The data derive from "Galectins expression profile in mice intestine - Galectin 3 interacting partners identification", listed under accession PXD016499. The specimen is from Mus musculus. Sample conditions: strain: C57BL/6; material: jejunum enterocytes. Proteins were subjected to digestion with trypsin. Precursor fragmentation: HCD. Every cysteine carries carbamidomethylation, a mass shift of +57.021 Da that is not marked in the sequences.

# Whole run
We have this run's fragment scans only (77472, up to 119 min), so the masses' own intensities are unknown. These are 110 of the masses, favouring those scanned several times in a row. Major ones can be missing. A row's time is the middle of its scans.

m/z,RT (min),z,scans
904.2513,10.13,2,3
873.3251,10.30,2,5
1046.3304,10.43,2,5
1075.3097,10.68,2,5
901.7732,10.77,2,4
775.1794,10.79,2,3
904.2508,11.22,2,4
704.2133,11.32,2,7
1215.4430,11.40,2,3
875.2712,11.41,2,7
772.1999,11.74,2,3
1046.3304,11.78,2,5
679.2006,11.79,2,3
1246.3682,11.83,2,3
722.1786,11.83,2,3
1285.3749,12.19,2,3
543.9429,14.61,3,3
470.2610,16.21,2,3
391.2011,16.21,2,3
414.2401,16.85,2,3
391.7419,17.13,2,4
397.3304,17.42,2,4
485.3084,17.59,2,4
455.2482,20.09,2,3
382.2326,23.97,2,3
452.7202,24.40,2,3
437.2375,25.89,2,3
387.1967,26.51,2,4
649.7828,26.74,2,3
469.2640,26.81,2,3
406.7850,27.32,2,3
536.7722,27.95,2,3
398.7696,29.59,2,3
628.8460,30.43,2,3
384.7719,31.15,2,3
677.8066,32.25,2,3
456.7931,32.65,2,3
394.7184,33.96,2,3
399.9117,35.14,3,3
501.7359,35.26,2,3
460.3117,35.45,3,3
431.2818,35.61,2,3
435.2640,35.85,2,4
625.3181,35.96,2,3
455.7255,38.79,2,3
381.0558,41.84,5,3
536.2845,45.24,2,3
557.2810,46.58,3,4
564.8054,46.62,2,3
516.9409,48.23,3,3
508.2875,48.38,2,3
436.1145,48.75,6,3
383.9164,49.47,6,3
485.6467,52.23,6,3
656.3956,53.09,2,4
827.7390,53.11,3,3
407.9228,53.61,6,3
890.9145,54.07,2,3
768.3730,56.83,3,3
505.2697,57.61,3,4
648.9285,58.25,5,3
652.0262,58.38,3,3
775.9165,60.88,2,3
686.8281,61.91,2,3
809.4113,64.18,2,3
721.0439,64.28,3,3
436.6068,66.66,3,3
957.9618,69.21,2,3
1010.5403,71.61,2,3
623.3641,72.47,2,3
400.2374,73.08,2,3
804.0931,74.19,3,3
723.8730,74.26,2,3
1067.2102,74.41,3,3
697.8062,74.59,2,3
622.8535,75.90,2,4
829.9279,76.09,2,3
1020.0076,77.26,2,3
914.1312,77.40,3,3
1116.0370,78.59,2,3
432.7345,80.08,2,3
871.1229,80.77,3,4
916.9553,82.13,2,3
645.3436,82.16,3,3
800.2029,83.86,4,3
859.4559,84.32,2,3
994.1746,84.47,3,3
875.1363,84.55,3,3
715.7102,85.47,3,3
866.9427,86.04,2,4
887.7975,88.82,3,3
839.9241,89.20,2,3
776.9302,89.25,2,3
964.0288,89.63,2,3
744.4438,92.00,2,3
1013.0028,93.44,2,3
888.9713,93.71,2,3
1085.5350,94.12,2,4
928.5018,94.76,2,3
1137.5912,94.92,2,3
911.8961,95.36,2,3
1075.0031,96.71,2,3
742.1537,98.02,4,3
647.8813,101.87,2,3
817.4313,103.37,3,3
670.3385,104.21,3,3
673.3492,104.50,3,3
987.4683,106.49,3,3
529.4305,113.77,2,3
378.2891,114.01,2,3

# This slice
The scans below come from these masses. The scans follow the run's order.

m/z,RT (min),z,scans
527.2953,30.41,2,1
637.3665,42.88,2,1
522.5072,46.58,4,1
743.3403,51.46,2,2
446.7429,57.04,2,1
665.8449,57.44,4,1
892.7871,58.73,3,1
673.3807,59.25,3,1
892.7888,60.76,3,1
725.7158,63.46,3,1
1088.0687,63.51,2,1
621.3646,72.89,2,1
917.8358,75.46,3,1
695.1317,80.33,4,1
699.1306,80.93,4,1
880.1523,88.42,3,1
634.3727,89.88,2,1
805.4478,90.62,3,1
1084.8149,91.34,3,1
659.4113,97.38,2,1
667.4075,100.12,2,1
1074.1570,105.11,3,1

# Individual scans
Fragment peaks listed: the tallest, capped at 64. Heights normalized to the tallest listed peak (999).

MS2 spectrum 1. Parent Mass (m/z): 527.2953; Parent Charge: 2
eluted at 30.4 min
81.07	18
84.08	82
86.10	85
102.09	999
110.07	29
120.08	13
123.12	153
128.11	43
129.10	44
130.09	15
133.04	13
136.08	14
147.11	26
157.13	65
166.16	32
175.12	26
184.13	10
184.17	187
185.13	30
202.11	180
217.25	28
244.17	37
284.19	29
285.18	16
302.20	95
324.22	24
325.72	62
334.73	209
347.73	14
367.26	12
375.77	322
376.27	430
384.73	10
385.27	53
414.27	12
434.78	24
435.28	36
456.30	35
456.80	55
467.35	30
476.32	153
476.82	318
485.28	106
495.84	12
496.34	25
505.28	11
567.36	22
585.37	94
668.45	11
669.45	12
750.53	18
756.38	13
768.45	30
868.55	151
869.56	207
Leading candidate: AIINHFNPK, probable
Fragment ions: immonium L/I (86.10), immonium K-NH3 (84.08), a_2 (157.13), y_1-H2O (129.10), y_2 (244.17), b_2 (185.13), immonium H (110.07), y_1 (147.11), y_1-NH3 (130.09), y_6 (756.38), immonium F (120.08), y_4 (505.28)

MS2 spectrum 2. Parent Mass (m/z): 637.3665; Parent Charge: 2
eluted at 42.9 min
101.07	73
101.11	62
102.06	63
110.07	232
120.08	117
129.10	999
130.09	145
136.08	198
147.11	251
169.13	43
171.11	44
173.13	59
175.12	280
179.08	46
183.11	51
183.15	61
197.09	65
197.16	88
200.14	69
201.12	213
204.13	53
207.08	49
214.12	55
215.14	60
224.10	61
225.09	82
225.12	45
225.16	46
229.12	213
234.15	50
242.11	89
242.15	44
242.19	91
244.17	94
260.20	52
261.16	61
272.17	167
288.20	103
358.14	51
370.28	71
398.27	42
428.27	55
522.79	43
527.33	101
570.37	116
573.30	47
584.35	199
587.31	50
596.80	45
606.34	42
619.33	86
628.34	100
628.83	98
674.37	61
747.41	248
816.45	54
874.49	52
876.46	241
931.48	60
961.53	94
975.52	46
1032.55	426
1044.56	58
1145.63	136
Leading candidate: KLGVEYGPAAIR, secure
Fragment ions: y_10 (1032.55), y_1 (175.12), y_8 (876.46), y_6 (584.35), immonium Y (136.08), y_11 (1145.63), y_2 (288.20), b_2 (242.19), a_4 (370.28), immonium E (102.06), a_1 (101.11), b_2-NH3 (225.16), y_9 (975.52), b_4 (398.27)

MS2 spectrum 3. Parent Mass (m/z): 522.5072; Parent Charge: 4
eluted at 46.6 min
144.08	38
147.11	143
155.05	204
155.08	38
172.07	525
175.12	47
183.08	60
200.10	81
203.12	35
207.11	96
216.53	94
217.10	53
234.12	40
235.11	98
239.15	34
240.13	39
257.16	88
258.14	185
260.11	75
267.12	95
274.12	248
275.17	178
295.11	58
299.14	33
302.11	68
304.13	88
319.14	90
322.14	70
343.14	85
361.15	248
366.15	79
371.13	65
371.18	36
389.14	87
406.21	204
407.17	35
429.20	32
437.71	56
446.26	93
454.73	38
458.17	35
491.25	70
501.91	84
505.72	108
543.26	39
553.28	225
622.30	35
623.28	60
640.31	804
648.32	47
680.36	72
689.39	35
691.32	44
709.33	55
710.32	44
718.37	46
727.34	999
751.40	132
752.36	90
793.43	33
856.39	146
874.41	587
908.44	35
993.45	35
Leading candidate: [Acetyl]-SALGAAAPYLHHPTDSHSGR, probable
Fragment ions: y_8 (856.39), y_13++ (752.36), y_13+++ (501.91), b_2-H2O (183.08), y_1 (175.12), y_5 (543.26), y_9 (993.45), y_11++ (622.30)
Likely co-fragmented peptide: GNFSSFMQK, charge 2, m/z 523.24; its peaks: y_1 (147.11), b_2 (172.07), y_2 (275.17), b_3 (319.14), y_3 (406.21), y_4 (553.28), y_5 (640.31), y_6 (727.34), y_7 (874.41)

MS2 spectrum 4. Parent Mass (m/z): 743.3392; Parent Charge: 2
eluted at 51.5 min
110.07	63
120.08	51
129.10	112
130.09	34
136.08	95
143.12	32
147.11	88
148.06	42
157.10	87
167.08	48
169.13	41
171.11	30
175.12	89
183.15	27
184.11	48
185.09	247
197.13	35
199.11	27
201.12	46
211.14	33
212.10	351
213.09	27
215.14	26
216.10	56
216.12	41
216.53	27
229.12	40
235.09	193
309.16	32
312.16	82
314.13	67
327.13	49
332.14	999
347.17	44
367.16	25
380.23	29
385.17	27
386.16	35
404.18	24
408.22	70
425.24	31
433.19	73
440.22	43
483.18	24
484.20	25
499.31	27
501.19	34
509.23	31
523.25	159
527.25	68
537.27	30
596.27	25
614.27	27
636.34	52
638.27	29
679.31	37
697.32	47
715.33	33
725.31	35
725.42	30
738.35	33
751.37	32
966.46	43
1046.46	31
Leading candidate: IDPNPVDSQSTPSE, secure
Fragment ions: y_3 (332.14), y_2 (235.09), int PNPVD (523.25), int PVD (312.16), y_4 (433.19), int PNPV (408.22), int PVDSQ (527.25), y_3-H2O (314.13), b_6 (636.34), int DPN (327.13), a_2 (201.12), b_4 (440.22), b_9 (966.46), y_1 (148.06), b_2 (229.12), b_7 (751.37), int PNP (309.16), y_10 (1046.46), b_5 (537.27)

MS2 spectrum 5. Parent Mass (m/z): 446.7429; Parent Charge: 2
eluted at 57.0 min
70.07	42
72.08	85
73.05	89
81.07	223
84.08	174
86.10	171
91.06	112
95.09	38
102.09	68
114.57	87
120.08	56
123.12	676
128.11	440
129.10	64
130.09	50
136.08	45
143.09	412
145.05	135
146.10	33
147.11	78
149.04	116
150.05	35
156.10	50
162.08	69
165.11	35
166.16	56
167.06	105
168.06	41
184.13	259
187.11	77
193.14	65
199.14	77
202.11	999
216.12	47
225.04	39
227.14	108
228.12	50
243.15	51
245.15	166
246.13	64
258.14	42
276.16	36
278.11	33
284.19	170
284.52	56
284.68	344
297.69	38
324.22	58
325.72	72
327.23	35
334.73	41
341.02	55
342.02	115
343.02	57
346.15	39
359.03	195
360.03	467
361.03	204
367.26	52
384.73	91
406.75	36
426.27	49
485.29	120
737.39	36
Leading candidate: [Acetyl]-LANYLEK, outside chance
Fragment ions: a_1 (128.11), immonium K-NH3 (84.08), immonium L/I (86.10), b_2 (227.14), y_1 (147.11), a_2 (199.14), y_1-H2O (129.10), b_1 (156.10), y_1-NH3 (130.09), immonium Y (136.08), y_2-H2O (258.14), y_2 (276.16), y_6 (737.39)

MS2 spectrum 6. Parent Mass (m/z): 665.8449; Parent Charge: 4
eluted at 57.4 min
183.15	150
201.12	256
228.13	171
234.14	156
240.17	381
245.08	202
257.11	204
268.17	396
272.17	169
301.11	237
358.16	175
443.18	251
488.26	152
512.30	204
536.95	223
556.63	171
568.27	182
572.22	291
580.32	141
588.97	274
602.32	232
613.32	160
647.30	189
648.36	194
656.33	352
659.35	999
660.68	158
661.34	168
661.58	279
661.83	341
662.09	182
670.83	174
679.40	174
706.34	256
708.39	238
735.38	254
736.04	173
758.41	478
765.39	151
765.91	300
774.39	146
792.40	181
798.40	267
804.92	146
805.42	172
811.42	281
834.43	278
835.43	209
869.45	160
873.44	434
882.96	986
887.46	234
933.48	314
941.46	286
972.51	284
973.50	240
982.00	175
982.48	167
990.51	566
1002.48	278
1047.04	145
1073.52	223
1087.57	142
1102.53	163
Leading candidate: [Delta:H(2)C(2)]-LQGDQINTPHDVLVEYQQRPQR, outside chance
Fragment ions: y_14++ (882.96), y_16++ (990.51), b_2 (268.17), a_2 (240.17), p-NH3++++ iso1 (661.83), y_15++ (933.48), y_12++ (765.91), p-NH3++++ (661.58), y_13++ (834.43), y_14+++ (588.97), y_20+++ (798.40), y_11++ (708.39), int QGD (301.11), p+++ (887.46), y_9++ (602.32), b_5 (568.27), y_16-NH3++ (982.00), y_13+++ (556.63), p-H2O++++ (661.34), y_16+++ (660.68), y_7++ (488.26), y_17++ (1047.04)

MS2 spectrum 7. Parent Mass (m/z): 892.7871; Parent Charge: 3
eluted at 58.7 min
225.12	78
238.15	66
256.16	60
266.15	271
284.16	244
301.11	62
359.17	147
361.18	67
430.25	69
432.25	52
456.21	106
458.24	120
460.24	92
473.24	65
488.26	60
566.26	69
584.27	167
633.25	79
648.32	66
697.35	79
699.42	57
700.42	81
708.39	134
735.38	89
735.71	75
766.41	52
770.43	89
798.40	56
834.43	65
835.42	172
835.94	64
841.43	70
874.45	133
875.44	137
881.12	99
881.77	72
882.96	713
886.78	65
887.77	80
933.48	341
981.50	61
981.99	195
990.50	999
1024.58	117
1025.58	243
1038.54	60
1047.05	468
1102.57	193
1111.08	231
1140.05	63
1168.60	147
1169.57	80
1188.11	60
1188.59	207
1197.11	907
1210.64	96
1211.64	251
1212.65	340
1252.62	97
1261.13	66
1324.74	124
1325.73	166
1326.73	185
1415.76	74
Leading candidate: [Acetyl]-LQGDQINTPHDVLVEYQQRPQR, favoured
Fragment ions: y_16++ (990.50), y_20++ (1197.11), y_14++ (882.96), y_17++ (1047.05), y_15++ (933.48), b_2-H2O (266.15), b_2 (284.16), y_18++ (1111.08), y_20-NH3++ (1188.59), y_16-NH3++ (981.99), y_18-NH3++ (1102.57), b_5 (584.27), y_19++ (1168.60), y_11++ (708.39), y_14-NH3++ (874.45), b_4 (456.21), y_21-NH3++ (1252.62), b_6 (697.35), b_5-H2O (566.26), y_21++ (1261.13), p-H2O+++ (886.78), y_13++ (834.43), int QGD (301.11), y_16-H2O++ (981.50), y_17-NH3++ (1038.54), y_7++ (488.26), a_2 (256.16), y_20+++ (798.40)

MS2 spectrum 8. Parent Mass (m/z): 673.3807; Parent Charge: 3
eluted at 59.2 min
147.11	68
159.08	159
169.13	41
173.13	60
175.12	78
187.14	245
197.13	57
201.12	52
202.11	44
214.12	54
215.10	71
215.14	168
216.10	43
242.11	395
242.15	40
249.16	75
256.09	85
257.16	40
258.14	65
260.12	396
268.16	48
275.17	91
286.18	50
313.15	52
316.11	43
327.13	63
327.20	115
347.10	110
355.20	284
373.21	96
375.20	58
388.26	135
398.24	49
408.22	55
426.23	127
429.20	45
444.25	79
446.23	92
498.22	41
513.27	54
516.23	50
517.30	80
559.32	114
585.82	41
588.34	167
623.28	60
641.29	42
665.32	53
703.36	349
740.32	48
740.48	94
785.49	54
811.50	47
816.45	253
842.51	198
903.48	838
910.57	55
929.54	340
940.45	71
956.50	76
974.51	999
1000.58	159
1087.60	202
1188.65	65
Leading candidate: [Delta:H(2)C(2)]-QGQETAVAPSLVAPALSKPK, outside chance
Fragment ions: y_1 (147.11), b_6-H2O (623.28), y_9 (910.57), y_8 (811.50), b_6 (641.29)

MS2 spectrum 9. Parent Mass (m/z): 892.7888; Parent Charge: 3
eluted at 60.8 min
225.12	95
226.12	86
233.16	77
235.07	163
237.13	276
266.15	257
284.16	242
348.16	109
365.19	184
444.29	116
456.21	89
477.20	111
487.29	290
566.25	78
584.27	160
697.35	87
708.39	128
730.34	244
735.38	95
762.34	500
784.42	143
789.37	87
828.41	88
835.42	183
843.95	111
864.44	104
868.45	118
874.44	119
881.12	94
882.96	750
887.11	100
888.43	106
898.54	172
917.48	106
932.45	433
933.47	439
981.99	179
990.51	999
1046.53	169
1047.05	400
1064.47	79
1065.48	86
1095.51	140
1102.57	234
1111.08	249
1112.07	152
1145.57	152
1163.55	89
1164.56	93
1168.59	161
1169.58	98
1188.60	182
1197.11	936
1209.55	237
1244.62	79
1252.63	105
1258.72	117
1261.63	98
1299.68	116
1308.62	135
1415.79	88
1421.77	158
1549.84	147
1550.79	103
Leading candidate: [Acetyl]-LQGDQINTPHDVLVEYQQRPQR, outside chance
Fragment ions: y_16++ (990.51), y_20++ (1197.11), y_14++ (882.96), y_15++ (933.47), y_17++ (1047.05), b_2-H2O (266.15), y_18++ (1111.08), b_2 (284.16), y_18-NH3++ (1102.57), y_20-NH3++ (1188.60), y_16-NH3++ (981.99), y_19++ (1168.59), b_5 (584.27), y_11++ (708.39), y_14-NH3++ (874.44), y_10-NH3 (1299.68), y_21-NH3++ (1252.63), p-NH3+++ (887.11), b_4 (456.21), y_11 (1415.79), b_6 (697.35), int PQ (226.12), b_5-H2O (566.25)

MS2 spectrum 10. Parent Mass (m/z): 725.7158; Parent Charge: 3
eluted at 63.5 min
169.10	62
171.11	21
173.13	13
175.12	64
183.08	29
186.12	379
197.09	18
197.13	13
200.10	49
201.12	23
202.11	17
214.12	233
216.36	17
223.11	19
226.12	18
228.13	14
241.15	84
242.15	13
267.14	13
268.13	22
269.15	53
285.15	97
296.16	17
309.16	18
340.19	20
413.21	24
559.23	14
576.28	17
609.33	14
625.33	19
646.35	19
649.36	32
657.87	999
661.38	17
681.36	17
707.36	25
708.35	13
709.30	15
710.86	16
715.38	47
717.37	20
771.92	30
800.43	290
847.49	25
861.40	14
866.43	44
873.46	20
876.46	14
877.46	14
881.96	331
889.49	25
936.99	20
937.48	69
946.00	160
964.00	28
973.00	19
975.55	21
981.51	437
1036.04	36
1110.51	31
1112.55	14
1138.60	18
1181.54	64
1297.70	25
Leading candidate: NVAQYGLDPATRYPNLNLR, secure
Fragment ions: y_11++ (657.87), y_17++ (981.51), a_2 (186.12), y_15++ (881.96), y_14++ (800.43), b_2 (214.12), y_16++ (946.00), b_3 (285.15), y_16-NH3++ (937.48), y_1 (175.12), int PA (169.10), int AQ (200.10), y_12++ (715.38), y_11-NH3++ (649.36), y_13++ (771.92), y_7 (889.49), y_11-NH3 (1297.70), b_4 (413.21), b_3-NH3 (268.13), int VA (171.11), y_15-NH3++ (873.46), y_16-H2O++ (936.99), y_17-NH3++ (973.00), b_2-NH3 (197.09), b_5 (576.28), b_11-H2O (1112.55), y_10++ (609.33), int NL (228.13), b_3-H2O (267.14)

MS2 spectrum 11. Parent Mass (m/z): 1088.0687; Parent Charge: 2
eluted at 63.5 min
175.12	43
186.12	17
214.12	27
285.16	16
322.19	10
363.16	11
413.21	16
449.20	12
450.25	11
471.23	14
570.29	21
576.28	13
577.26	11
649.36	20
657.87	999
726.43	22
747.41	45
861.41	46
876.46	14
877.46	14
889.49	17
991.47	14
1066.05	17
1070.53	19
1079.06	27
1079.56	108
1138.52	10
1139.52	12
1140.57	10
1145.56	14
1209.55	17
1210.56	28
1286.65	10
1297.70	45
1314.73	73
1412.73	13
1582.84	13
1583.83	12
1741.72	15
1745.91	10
Same neutral mass as scan 10, at another charge and at about the same time. Shared peaks include scan 10's b_2, b_3, b_4, b_5, y_1, y_7 and y_11++.
Leading candidate: NVAQYGLDPATRYPNLNLR, probable
Fragment ions: y_11++ (657.87), p-NH3++ (1079.56), y_11 (1314.73), b_8 (861.41), y_11-NH3 (1297.70), y_1 (175.12), p-H2O++ (1079.06), b_2 (214.12), y_6 (726.43), y_11-NH3++ (649.36), y_7 (889.49), a_2 (186.12), b_4 (413.21), b_3 (285.16), y_14-NH3 (1582.84), y_12-NH3 (1412.73), b_5 (576.28), int YGLD (449.20), int AQY (363.16), b_12 (1286.65), y_15-NH3 (1745.91)

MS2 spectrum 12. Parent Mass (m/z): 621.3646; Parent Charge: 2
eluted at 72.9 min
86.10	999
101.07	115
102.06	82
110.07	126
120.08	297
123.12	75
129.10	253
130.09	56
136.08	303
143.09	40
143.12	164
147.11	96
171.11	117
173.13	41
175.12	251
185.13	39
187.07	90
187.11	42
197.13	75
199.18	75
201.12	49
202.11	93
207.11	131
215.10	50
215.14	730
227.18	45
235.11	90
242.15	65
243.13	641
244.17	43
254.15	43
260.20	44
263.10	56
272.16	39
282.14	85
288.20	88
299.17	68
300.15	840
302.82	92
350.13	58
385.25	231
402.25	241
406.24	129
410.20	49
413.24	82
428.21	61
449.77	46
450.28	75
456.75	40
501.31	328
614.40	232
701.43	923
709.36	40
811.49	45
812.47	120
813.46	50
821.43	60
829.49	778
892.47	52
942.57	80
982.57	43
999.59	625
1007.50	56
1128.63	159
Leading candidate: IEGLQSLVNLR, secure
Fragment ions: immonium L/I (86.10), y_6 (701.43), b_3 (300.15), y_7 (829.49), a_2 (215.14), b_2 (243.13), y_9 (999.59), y_4 (501.31), y_1 (175.12), y_3 (402.25), y_5 (614.40), a_4 (385.25), int GL-CO (143.12), y_10 (1128.63), y_7-H2O++ (406.24), y_7-NH3 (812.47), int GL (171.11), immonium Q (101.07), int EG (187.07), y_2 (288.20), b_3-H2O (282.14), b_4 (413.24), immonium E (102.06), y_8 (942.57), int GLQ (299.17), int LQ (242.15), int EGLQ (428.21), int SL (201.12), y_9-NH3 (982.57), int SL-CO (173.13), a_3 (272.16)

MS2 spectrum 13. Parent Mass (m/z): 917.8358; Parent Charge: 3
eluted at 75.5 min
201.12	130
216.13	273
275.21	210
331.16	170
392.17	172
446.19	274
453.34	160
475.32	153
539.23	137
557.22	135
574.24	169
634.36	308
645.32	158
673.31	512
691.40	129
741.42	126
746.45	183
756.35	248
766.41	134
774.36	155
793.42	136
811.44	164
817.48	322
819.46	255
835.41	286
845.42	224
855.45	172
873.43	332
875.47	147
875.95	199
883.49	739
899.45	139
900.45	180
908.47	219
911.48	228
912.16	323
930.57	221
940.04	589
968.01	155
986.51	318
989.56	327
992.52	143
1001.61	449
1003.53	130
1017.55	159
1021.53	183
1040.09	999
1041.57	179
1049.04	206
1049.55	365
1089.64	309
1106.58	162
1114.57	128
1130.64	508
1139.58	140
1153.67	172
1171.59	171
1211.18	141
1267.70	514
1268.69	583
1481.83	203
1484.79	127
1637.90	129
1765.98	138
Leading candidate: SKDDQVTVIGAGVTLHEALAAAESLKK, secure
Fragment ions: y_21++ (1040.09), y_18++ (883.49), y_19++ (940.04), y_25++ (1268.69), y_12 (1267.70), b_6 (673.31), y_11 (1130.64), y_10 (1001.61), b_8 (873.43), y_20++ (989.56), p-NH3+++ (912.16), y_8 (817.48), b_9 (986.51), y_22++ (1089.64), y_12++ (634.36), b_4 (446.19), b_2 (216.13), y_16++ (819.46), b_7-H2O (756.35), b_18++ (911.48), y_9 (930.57), y_2 (275.21), y_14 (1481.83), b_17++ (875.95), y_7 (746.45), y_23++ (1153.67), b_12 (1171.59), b_3 (331.16), b_5 (574.24), b_16++ (811.44), a_6 (645.32), b_19++ (968.01), b_7 (774.36), y_4 (475.32), y_24++ (1211.18), y_18 (1765.98), b_5-NH3 (557.22), int VT (201.12), b_20++ (1003.53), y_16 (1637.90), b_11 (1114.57), b_15 (1484.79), y_14++ (741.42)

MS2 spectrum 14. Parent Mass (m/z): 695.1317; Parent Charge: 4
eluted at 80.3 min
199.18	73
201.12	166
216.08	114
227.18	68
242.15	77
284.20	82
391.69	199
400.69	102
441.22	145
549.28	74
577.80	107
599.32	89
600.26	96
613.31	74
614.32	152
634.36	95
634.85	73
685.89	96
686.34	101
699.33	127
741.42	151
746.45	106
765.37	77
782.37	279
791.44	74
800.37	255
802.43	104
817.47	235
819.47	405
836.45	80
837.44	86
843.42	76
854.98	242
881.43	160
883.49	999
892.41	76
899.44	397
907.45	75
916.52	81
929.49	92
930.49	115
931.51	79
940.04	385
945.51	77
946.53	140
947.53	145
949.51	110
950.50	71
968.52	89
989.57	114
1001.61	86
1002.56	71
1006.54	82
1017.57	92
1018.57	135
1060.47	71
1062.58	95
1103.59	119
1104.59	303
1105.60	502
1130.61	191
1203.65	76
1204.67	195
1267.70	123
Against scan 13, this peptide measures about 26.01 Da heavier. The peaks in common include scan 13's y_10, y_12, y_12++, y_14++, y_16++, y_18++, y_19++ and y_20++. Moved by the same mass: that scan's b_2 to 242.15, b_5 to 600.26, b_6 to 699.33, b_7 to 800.37, b_8 to 899.44.
Leading candidate: [Delta:H(2)C(2)]-SKDDQVTVIGAGVTLHEALAAAESLKK, uncertain
Fragment ions: y_18++ (883.49), y_16++ (819.47), b_8 (899.44), y_19++ (940.04), b_7-H2O (782.37), b_7 (800.37), y_17++ (854.98), y_8 (817.47), b_7-H2O++ (391.69), int VT (201.12), b_8-H2O (881.43), y_14++ (741.42), b_8-H2O++ (441.22), b_6 (699.33), y_12 (1267.70), y_20++ (989.57), y_7 (746.45), b_7++ (400.69), b_5 (600.26), y_12++ (634.36), b_12++ (599.32), y_10 (1001.61), y_19-NH3++ (931.51), b_2 (242.15)

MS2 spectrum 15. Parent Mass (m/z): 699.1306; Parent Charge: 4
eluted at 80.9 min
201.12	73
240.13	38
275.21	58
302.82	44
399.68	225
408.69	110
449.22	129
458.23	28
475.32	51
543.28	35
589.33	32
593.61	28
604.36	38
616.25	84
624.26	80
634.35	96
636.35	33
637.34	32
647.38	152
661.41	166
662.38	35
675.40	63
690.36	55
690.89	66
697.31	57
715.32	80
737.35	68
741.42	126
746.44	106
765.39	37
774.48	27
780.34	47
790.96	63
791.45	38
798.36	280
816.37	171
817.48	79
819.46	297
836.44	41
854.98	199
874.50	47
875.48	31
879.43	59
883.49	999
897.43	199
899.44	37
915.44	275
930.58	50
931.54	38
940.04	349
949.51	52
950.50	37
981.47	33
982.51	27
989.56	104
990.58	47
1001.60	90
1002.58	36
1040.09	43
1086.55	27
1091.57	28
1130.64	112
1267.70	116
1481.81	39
Relative to scan 13, the neutral mass is about 42.01 Da heavier. Recurring here: that scan's y_12, y_12++, y_14++, y_16++, y_18++, y_19++, y_20++ and y_21++. Moved by the same mass: scan 13's b_5 to 616.25, b_6 to 715.32, b_7 to 816.37, b_8 to 915.44.
Leading candidate: [Acetyl]-SKDDQVTVIGAGVTLHEALAAAESLKK, probable
Fragment ions: y_18++ (883.49), y_19++ (940.04), y_16++ (819.46), b_7-H2O (798.36), b_8 (915.44), b_7-H2O++ (399.68), b_8-H2O (897.43), y_17++ (854.98), b_7 (816.37), b_8-H2O++ (449.22), y_14++ (741.42), y_12 (1267.70), y_11 (1130.64), b_7++ (408.69), y_7 (746.44), y_20++ (989.56), y_12++ (634.35), y_10 (1001.60), b_5 (616.25), b_6 (715.32), y_8 (817.48), int VT (201.12), y_13++ (690.89), y_15++ (790.96), y_6 (675.40), y_2 (275.21), b_6-H2O (697.31), y_4 (475.32), y_21++ (1040.09), b_2-H2O (240.13), y_5 (604.36), b_10++ (543.28), y_18+++ (589.33), b_8++ (458.23)

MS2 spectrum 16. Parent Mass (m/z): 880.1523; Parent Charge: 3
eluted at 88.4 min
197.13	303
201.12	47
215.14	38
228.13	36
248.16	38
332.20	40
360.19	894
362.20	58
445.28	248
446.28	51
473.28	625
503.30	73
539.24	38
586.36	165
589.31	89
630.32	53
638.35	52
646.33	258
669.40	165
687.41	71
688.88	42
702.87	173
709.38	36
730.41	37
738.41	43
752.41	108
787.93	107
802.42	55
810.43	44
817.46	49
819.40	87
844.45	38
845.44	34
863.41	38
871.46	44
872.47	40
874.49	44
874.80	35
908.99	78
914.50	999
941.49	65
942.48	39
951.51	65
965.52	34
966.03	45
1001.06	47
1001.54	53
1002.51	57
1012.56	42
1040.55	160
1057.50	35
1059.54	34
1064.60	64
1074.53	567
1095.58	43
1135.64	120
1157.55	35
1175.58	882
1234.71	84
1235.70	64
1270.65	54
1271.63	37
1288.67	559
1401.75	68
Leading candidate: RLPVTNEMVHNLVAIELAYINTK, secure
Fragment ions: b_11++ (646.33), b_12++ (702.87), b_9 (1040.55), y_10 (1135.64), b_13++ (752.41), b_14++ (787.93), b_10++ (589.31), y_11 (1234.71), b_16++ (908.99), y_8 (951.51), b_8 (941.49), y_9 (1064.60), y_3 (362.20), y_5 (638.35), b_18++ (1001.06), p-NH3+++ (874.49), a_9 (1012.56), b_6-H2O++ (332.20), y_2 (248.16), y_6 (709.38), b_17++ (965.52)

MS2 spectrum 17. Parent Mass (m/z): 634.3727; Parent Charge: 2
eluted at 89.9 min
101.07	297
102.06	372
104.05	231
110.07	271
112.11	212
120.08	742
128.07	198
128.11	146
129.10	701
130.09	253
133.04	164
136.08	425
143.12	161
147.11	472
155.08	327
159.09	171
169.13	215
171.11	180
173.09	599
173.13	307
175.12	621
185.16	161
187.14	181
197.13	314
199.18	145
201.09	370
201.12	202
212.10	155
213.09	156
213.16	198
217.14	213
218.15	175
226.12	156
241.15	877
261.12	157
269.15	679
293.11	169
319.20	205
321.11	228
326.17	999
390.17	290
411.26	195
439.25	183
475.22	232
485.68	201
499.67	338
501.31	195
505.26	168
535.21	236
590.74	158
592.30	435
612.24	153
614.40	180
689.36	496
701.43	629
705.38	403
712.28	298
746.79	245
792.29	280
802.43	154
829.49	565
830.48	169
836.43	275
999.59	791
Relative to scan 12, this peptide measures about 26.02 Da heavier. Recurring here: scan 12's y_1, y_4, y_5, y_6, y_7 and y_9. Moved by the same mass: scan 12's b_2 to 269.15, b_3 to 326.17, b_4 to 439.25.
Leading candidate: [Delta:H(2)C(2)]-IEGLQSLVNLR, probable
Fragment ions: b_3 (326.17), a_2 (241.15), y_9 (999.59), b_2 (269.15), y_6 (701.43), y_1 (175.12), y_7 (829.49), immonium E (102.06), immonium Q (101.07), a_1 (112.11), y_4 (501.31), a_4 (411.26), b_4 (439.25), y_5 (614.40)

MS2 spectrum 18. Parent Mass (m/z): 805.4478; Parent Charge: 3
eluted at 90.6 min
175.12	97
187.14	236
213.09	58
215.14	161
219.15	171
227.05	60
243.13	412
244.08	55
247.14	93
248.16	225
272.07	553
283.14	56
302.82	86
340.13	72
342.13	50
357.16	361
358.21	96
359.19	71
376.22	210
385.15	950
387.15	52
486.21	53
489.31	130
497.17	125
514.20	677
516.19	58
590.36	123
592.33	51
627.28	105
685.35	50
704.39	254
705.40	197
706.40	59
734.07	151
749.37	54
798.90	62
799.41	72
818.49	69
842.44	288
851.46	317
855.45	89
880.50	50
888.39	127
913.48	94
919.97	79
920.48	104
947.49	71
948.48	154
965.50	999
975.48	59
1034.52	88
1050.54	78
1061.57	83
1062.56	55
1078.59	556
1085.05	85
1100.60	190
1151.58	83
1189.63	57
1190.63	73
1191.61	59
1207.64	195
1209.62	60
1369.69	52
Leading candidate: TLPDEVLTKEVEELILTESKK, probable
Fragment ions: b_8-H2O (851.46), a_2 (187.14), y_6 (705.40), b_11-H2O (1207.64), y_19++ (1100.60), b_2 (215.14), y_19+++ (734.07), b_15++ (855.45), b_19-H2O++ (1061.57), b_14++ iso1 (799.41), y_7 (818.49), b_14++ (798.90), y_5 (592.33), y_15++ (880.50)
Likely co-fragmented peptide: CQLEINFNTLQTK, charge 2, m/z 804.91; its peaks: y_2 (248.16), y_3 (376.22), y_6 (704.39), y_8 (965.50), y_9 (1078.59)

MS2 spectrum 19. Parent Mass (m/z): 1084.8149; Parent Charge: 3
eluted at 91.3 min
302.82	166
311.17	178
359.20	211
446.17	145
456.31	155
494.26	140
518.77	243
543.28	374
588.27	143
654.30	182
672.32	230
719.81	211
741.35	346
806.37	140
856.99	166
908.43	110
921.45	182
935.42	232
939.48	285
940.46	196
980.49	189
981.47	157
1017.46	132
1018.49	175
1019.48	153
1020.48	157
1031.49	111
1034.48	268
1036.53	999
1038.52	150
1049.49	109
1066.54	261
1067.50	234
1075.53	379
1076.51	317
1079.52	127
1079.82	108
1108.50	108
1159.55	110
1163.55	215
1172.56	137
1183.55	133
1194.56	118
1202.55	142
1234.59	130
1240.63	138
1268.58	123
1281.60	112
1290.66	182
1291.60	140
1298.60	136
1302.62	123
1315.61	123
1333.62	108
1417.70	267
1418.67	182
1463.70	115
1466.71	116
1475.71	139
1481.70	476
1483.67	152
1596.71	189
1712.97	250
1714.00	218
Leading candidate: NPVNYFAEVEQM[Oxidation]AFDPSNM[Oxidation]PPGIEPSPDK, probable
Fragment ions: y_10 (1036.53), y_14 (1481.70), y_5 (543.28), y_14++ (741.35), y_9 (939.48), b_9 (1034.48), y_14-CH4SO (1417.70), y_10++ (518.77), b_8 (935.42), y_6 (672.32), b_10 (1163.55), y_3 (359.20), y_15 (1596.71), y_6-H2O (654.30), b_3 (311.17), int PSNM[Oxidation] (446.17), b_5 (588.27), b_11 (1291.60), int PPGIE (494.26), b_7 (806.37), y_11 (1183.55), b_9-NH3 (1017.46), y_14-H2O (1463.70)

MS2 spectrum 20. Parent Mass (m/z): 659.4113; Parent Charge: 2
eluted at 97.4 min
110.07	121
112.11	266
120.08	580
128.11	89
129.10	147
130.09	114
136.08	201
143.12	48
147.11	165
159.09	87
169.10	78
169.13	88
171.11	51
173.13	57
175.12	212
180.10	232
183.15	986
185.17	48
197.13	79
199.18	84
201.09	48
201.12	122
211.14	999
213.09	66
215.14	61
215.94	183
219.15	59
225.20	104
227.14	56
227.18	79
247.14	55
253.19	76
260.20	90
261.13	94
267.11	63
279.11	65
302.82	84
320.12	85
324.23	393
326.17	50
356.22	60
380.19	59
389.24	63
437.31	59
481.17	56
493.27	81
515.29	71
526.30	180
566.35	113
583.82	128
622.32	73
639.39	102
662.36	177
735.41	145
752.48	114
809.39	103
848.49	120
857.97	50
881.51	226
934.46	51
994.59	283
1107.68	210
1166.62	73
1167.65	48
Leading candidate: [Delta:H(2)C(2)]-ALLLEILHEIK, probable
Fragment ions: b_2 (211.14), a_2 (183.15), b_3 (324.23), y_8 (994.59), y_7 (881.51), y_9 (1107.68), y_4 (526.30), y_1 (147.11), y_1-H2O (129.10), immonium H (110.07), y_1-NH3 (130.09), b_5 (566.35), y_5 (639.39), y_2 (260.20), int LL-CO (199.18), int EILH (493.27), int LL (227.18), y_3 (389.24), int HE (267.11), int LLE (356.22), int LHE (380.19), b_4 (437.31)

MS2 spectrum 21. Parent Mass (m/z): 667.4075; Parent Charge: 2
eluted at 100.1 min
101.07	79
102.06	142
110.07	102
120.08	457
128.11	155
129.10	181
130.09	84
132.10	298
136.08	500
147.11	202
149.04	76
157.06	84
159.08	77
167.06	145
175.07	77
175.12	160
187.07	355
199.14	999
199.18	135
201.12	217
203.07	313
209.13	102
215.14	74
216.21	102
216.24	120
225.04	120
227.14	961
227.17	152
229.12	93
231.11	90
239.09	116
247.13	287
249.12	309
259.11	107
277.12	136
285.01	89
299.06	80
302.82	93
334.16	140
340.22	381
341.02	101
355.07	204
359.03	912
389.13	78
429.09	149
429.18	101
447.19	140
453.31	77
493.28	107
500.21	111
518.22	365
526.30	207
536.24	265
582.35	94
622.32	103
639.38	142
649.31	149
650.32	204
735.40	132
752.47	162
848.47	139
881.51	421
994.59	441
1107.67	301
Relative to scan 20, the neutral mass is about 15.99 Da heavier. Recurring here: scan 20's y_1, y_4, y_5, y_7, y_8 and y_9. Moved by the same mass: scan 20's b_2 to 227.14, b_3 to 340.22, b_4 to 453.31, b_5 to 582.35.
Leading candidate: [Acetyl]-ALLLEILHEIK, favoured
Fragment ions: a_2 (199.14), b_2 (227.14), y_8 (994.59), y_7 (881.51), b_3 (340.22), y_9 (1107.67), y_4 (526.30), y_1 (147.11), y_1-H2O (129.10), y_6 (752.47), y_5 (639.38), immonium E (102.06), int EILH (493.28), b_2-H2O (209.13), immonium H (110.07), b_5 (582.35), y_1-NH3 (130.09), b_4 (453.31)

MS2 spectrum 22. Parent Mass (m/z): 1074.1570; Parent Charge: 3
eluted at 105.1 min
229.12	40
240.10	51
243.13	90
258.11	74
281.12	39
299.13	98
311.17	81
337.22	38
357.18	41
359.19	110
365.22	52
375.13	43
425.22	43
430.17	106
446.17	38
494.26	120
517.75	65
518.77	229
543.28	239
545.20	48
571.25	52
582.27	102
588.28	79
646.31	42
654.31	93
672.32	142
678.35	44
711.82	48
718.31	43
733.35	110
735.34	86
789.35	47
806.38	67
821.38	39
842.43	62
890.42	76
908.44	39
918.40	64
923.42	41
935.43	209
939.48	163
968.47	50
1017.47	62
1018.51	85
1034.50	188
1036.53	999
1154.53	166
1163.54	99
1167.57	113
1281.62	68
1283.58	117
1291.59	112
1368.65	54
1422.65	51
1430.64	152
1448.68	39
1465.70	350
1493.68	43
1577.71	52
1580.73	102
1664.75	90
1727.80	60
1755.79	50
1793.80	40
Relative to scan 19, the neutral mass is about 31.97 Da lighter. Recurring here: that scan's b_10, b_11, y_3, y_5, y_6, y_9, y_10 and y_10++.
Leading candidate: NPVNYFAEVEQMAFDPSNMPPGIEPSPDK, secure
Fragment ions: y_10 (1036.53), y_14 (1465.70), y_5 (543.28), y_10++ (518.77), b_8 (935.43), b_9 (1034.50), y_9 (939.48), y_6 (672.32), int PPGIE (494.26), y_11 (1167.57), b_11 (1291.59), y_3 (359.19), y_14++ (733.35), int PSNM (430.17), y_15 (1580.73), b_10 (1163.54), int PSN (299.13), y_6-H2O (654.31), int IE (243.13), b_6 (735.34), b_3 (311.17), b_5 (588.28), int EQ (258.11), y_12 (1281.62), b_7 (806.38), b_8-NH3 (918.40), b_9-NH3 (1017.47), y_8 (842.43), y_16 (1727.80), y_13 (1368.65), b_5-NH3 (571.25), int PPGI (365.22), int EQ-H2O (240.10), b_12 (1422.65), b_15 (1755.79), b_7-NH3 (789.35), b_6-NH3 (718.31), b_13 (1493.68), b_4 (425.22), int VEQ (357.18), int EV (229.12), y_14-NH3 (1448.68), int PSN-H2O (281.12)

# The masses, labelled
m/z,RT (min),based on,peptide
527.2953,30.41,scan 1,AIINHFNPK
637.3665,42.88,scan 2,KLGVEYGPAAIR
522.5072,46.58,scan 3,[Acetyl]-SALGAAAPYLHHPTDSHSGR
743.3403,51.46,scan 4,IDPNPVDSQSTPSE
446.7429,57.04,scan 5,[Acetyl]-LANYLEK (only a guess)
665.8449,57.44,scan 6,[Delta:H(2)C(2)]-LQGDQINTPHDVLVEYQQRPQR (only a guess)
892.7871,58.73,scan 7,[Acetyl]-LQGDQINTPHDVLVEYQQRPQR (uncertain)
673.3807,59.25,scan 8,[Delta:H(2)C(2)]-QGQETAVAPSLVAPALSKPK (only a guess)
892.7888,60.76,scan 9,[Acetyl]-LQGDQINTPHDVLVEYQQRPQR (only a guess)
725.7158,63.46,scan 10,NVAQYGLDPATRYPNLNLR
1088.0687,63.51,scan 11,NVAQYGLDPATRYPNLNLR
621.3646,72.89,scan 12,IEGLQSLVNLR
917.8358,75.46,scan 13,SKDDQVTVIGAGVTLHEALAAAESLKK
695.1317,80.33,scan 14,[Delta:H(2)C(2)]-SKDDQVTVIGAGVTLHEALAAAESLKK (uncertain)
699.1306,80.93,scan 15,[Acetyl]-SKDDQVTVIGAGVTLHEALAAAESLKK
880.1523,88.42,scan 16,RLPVTNEMVHNLVAIELAYINTK
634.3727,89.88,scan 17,[Delta:H(2)C(2)]-IEGLQSLVNLR
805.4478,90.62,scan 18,TLPDEVLTKEVEELILTESKK
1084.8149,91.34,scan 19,NPVNYFAEVEQM[Oxidation]AFDPSNM[Oxidation]PPGIEPSPDK
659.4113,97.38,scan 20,[Delta:H(2)C(2)]-ALLLEILHEIK
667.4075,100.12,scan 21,[Acetyl]-ALLLEILHEIK (uncertain)
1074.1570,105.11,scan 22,NPVNYFAEVEQMAFDPSNMPPGIEPSPDK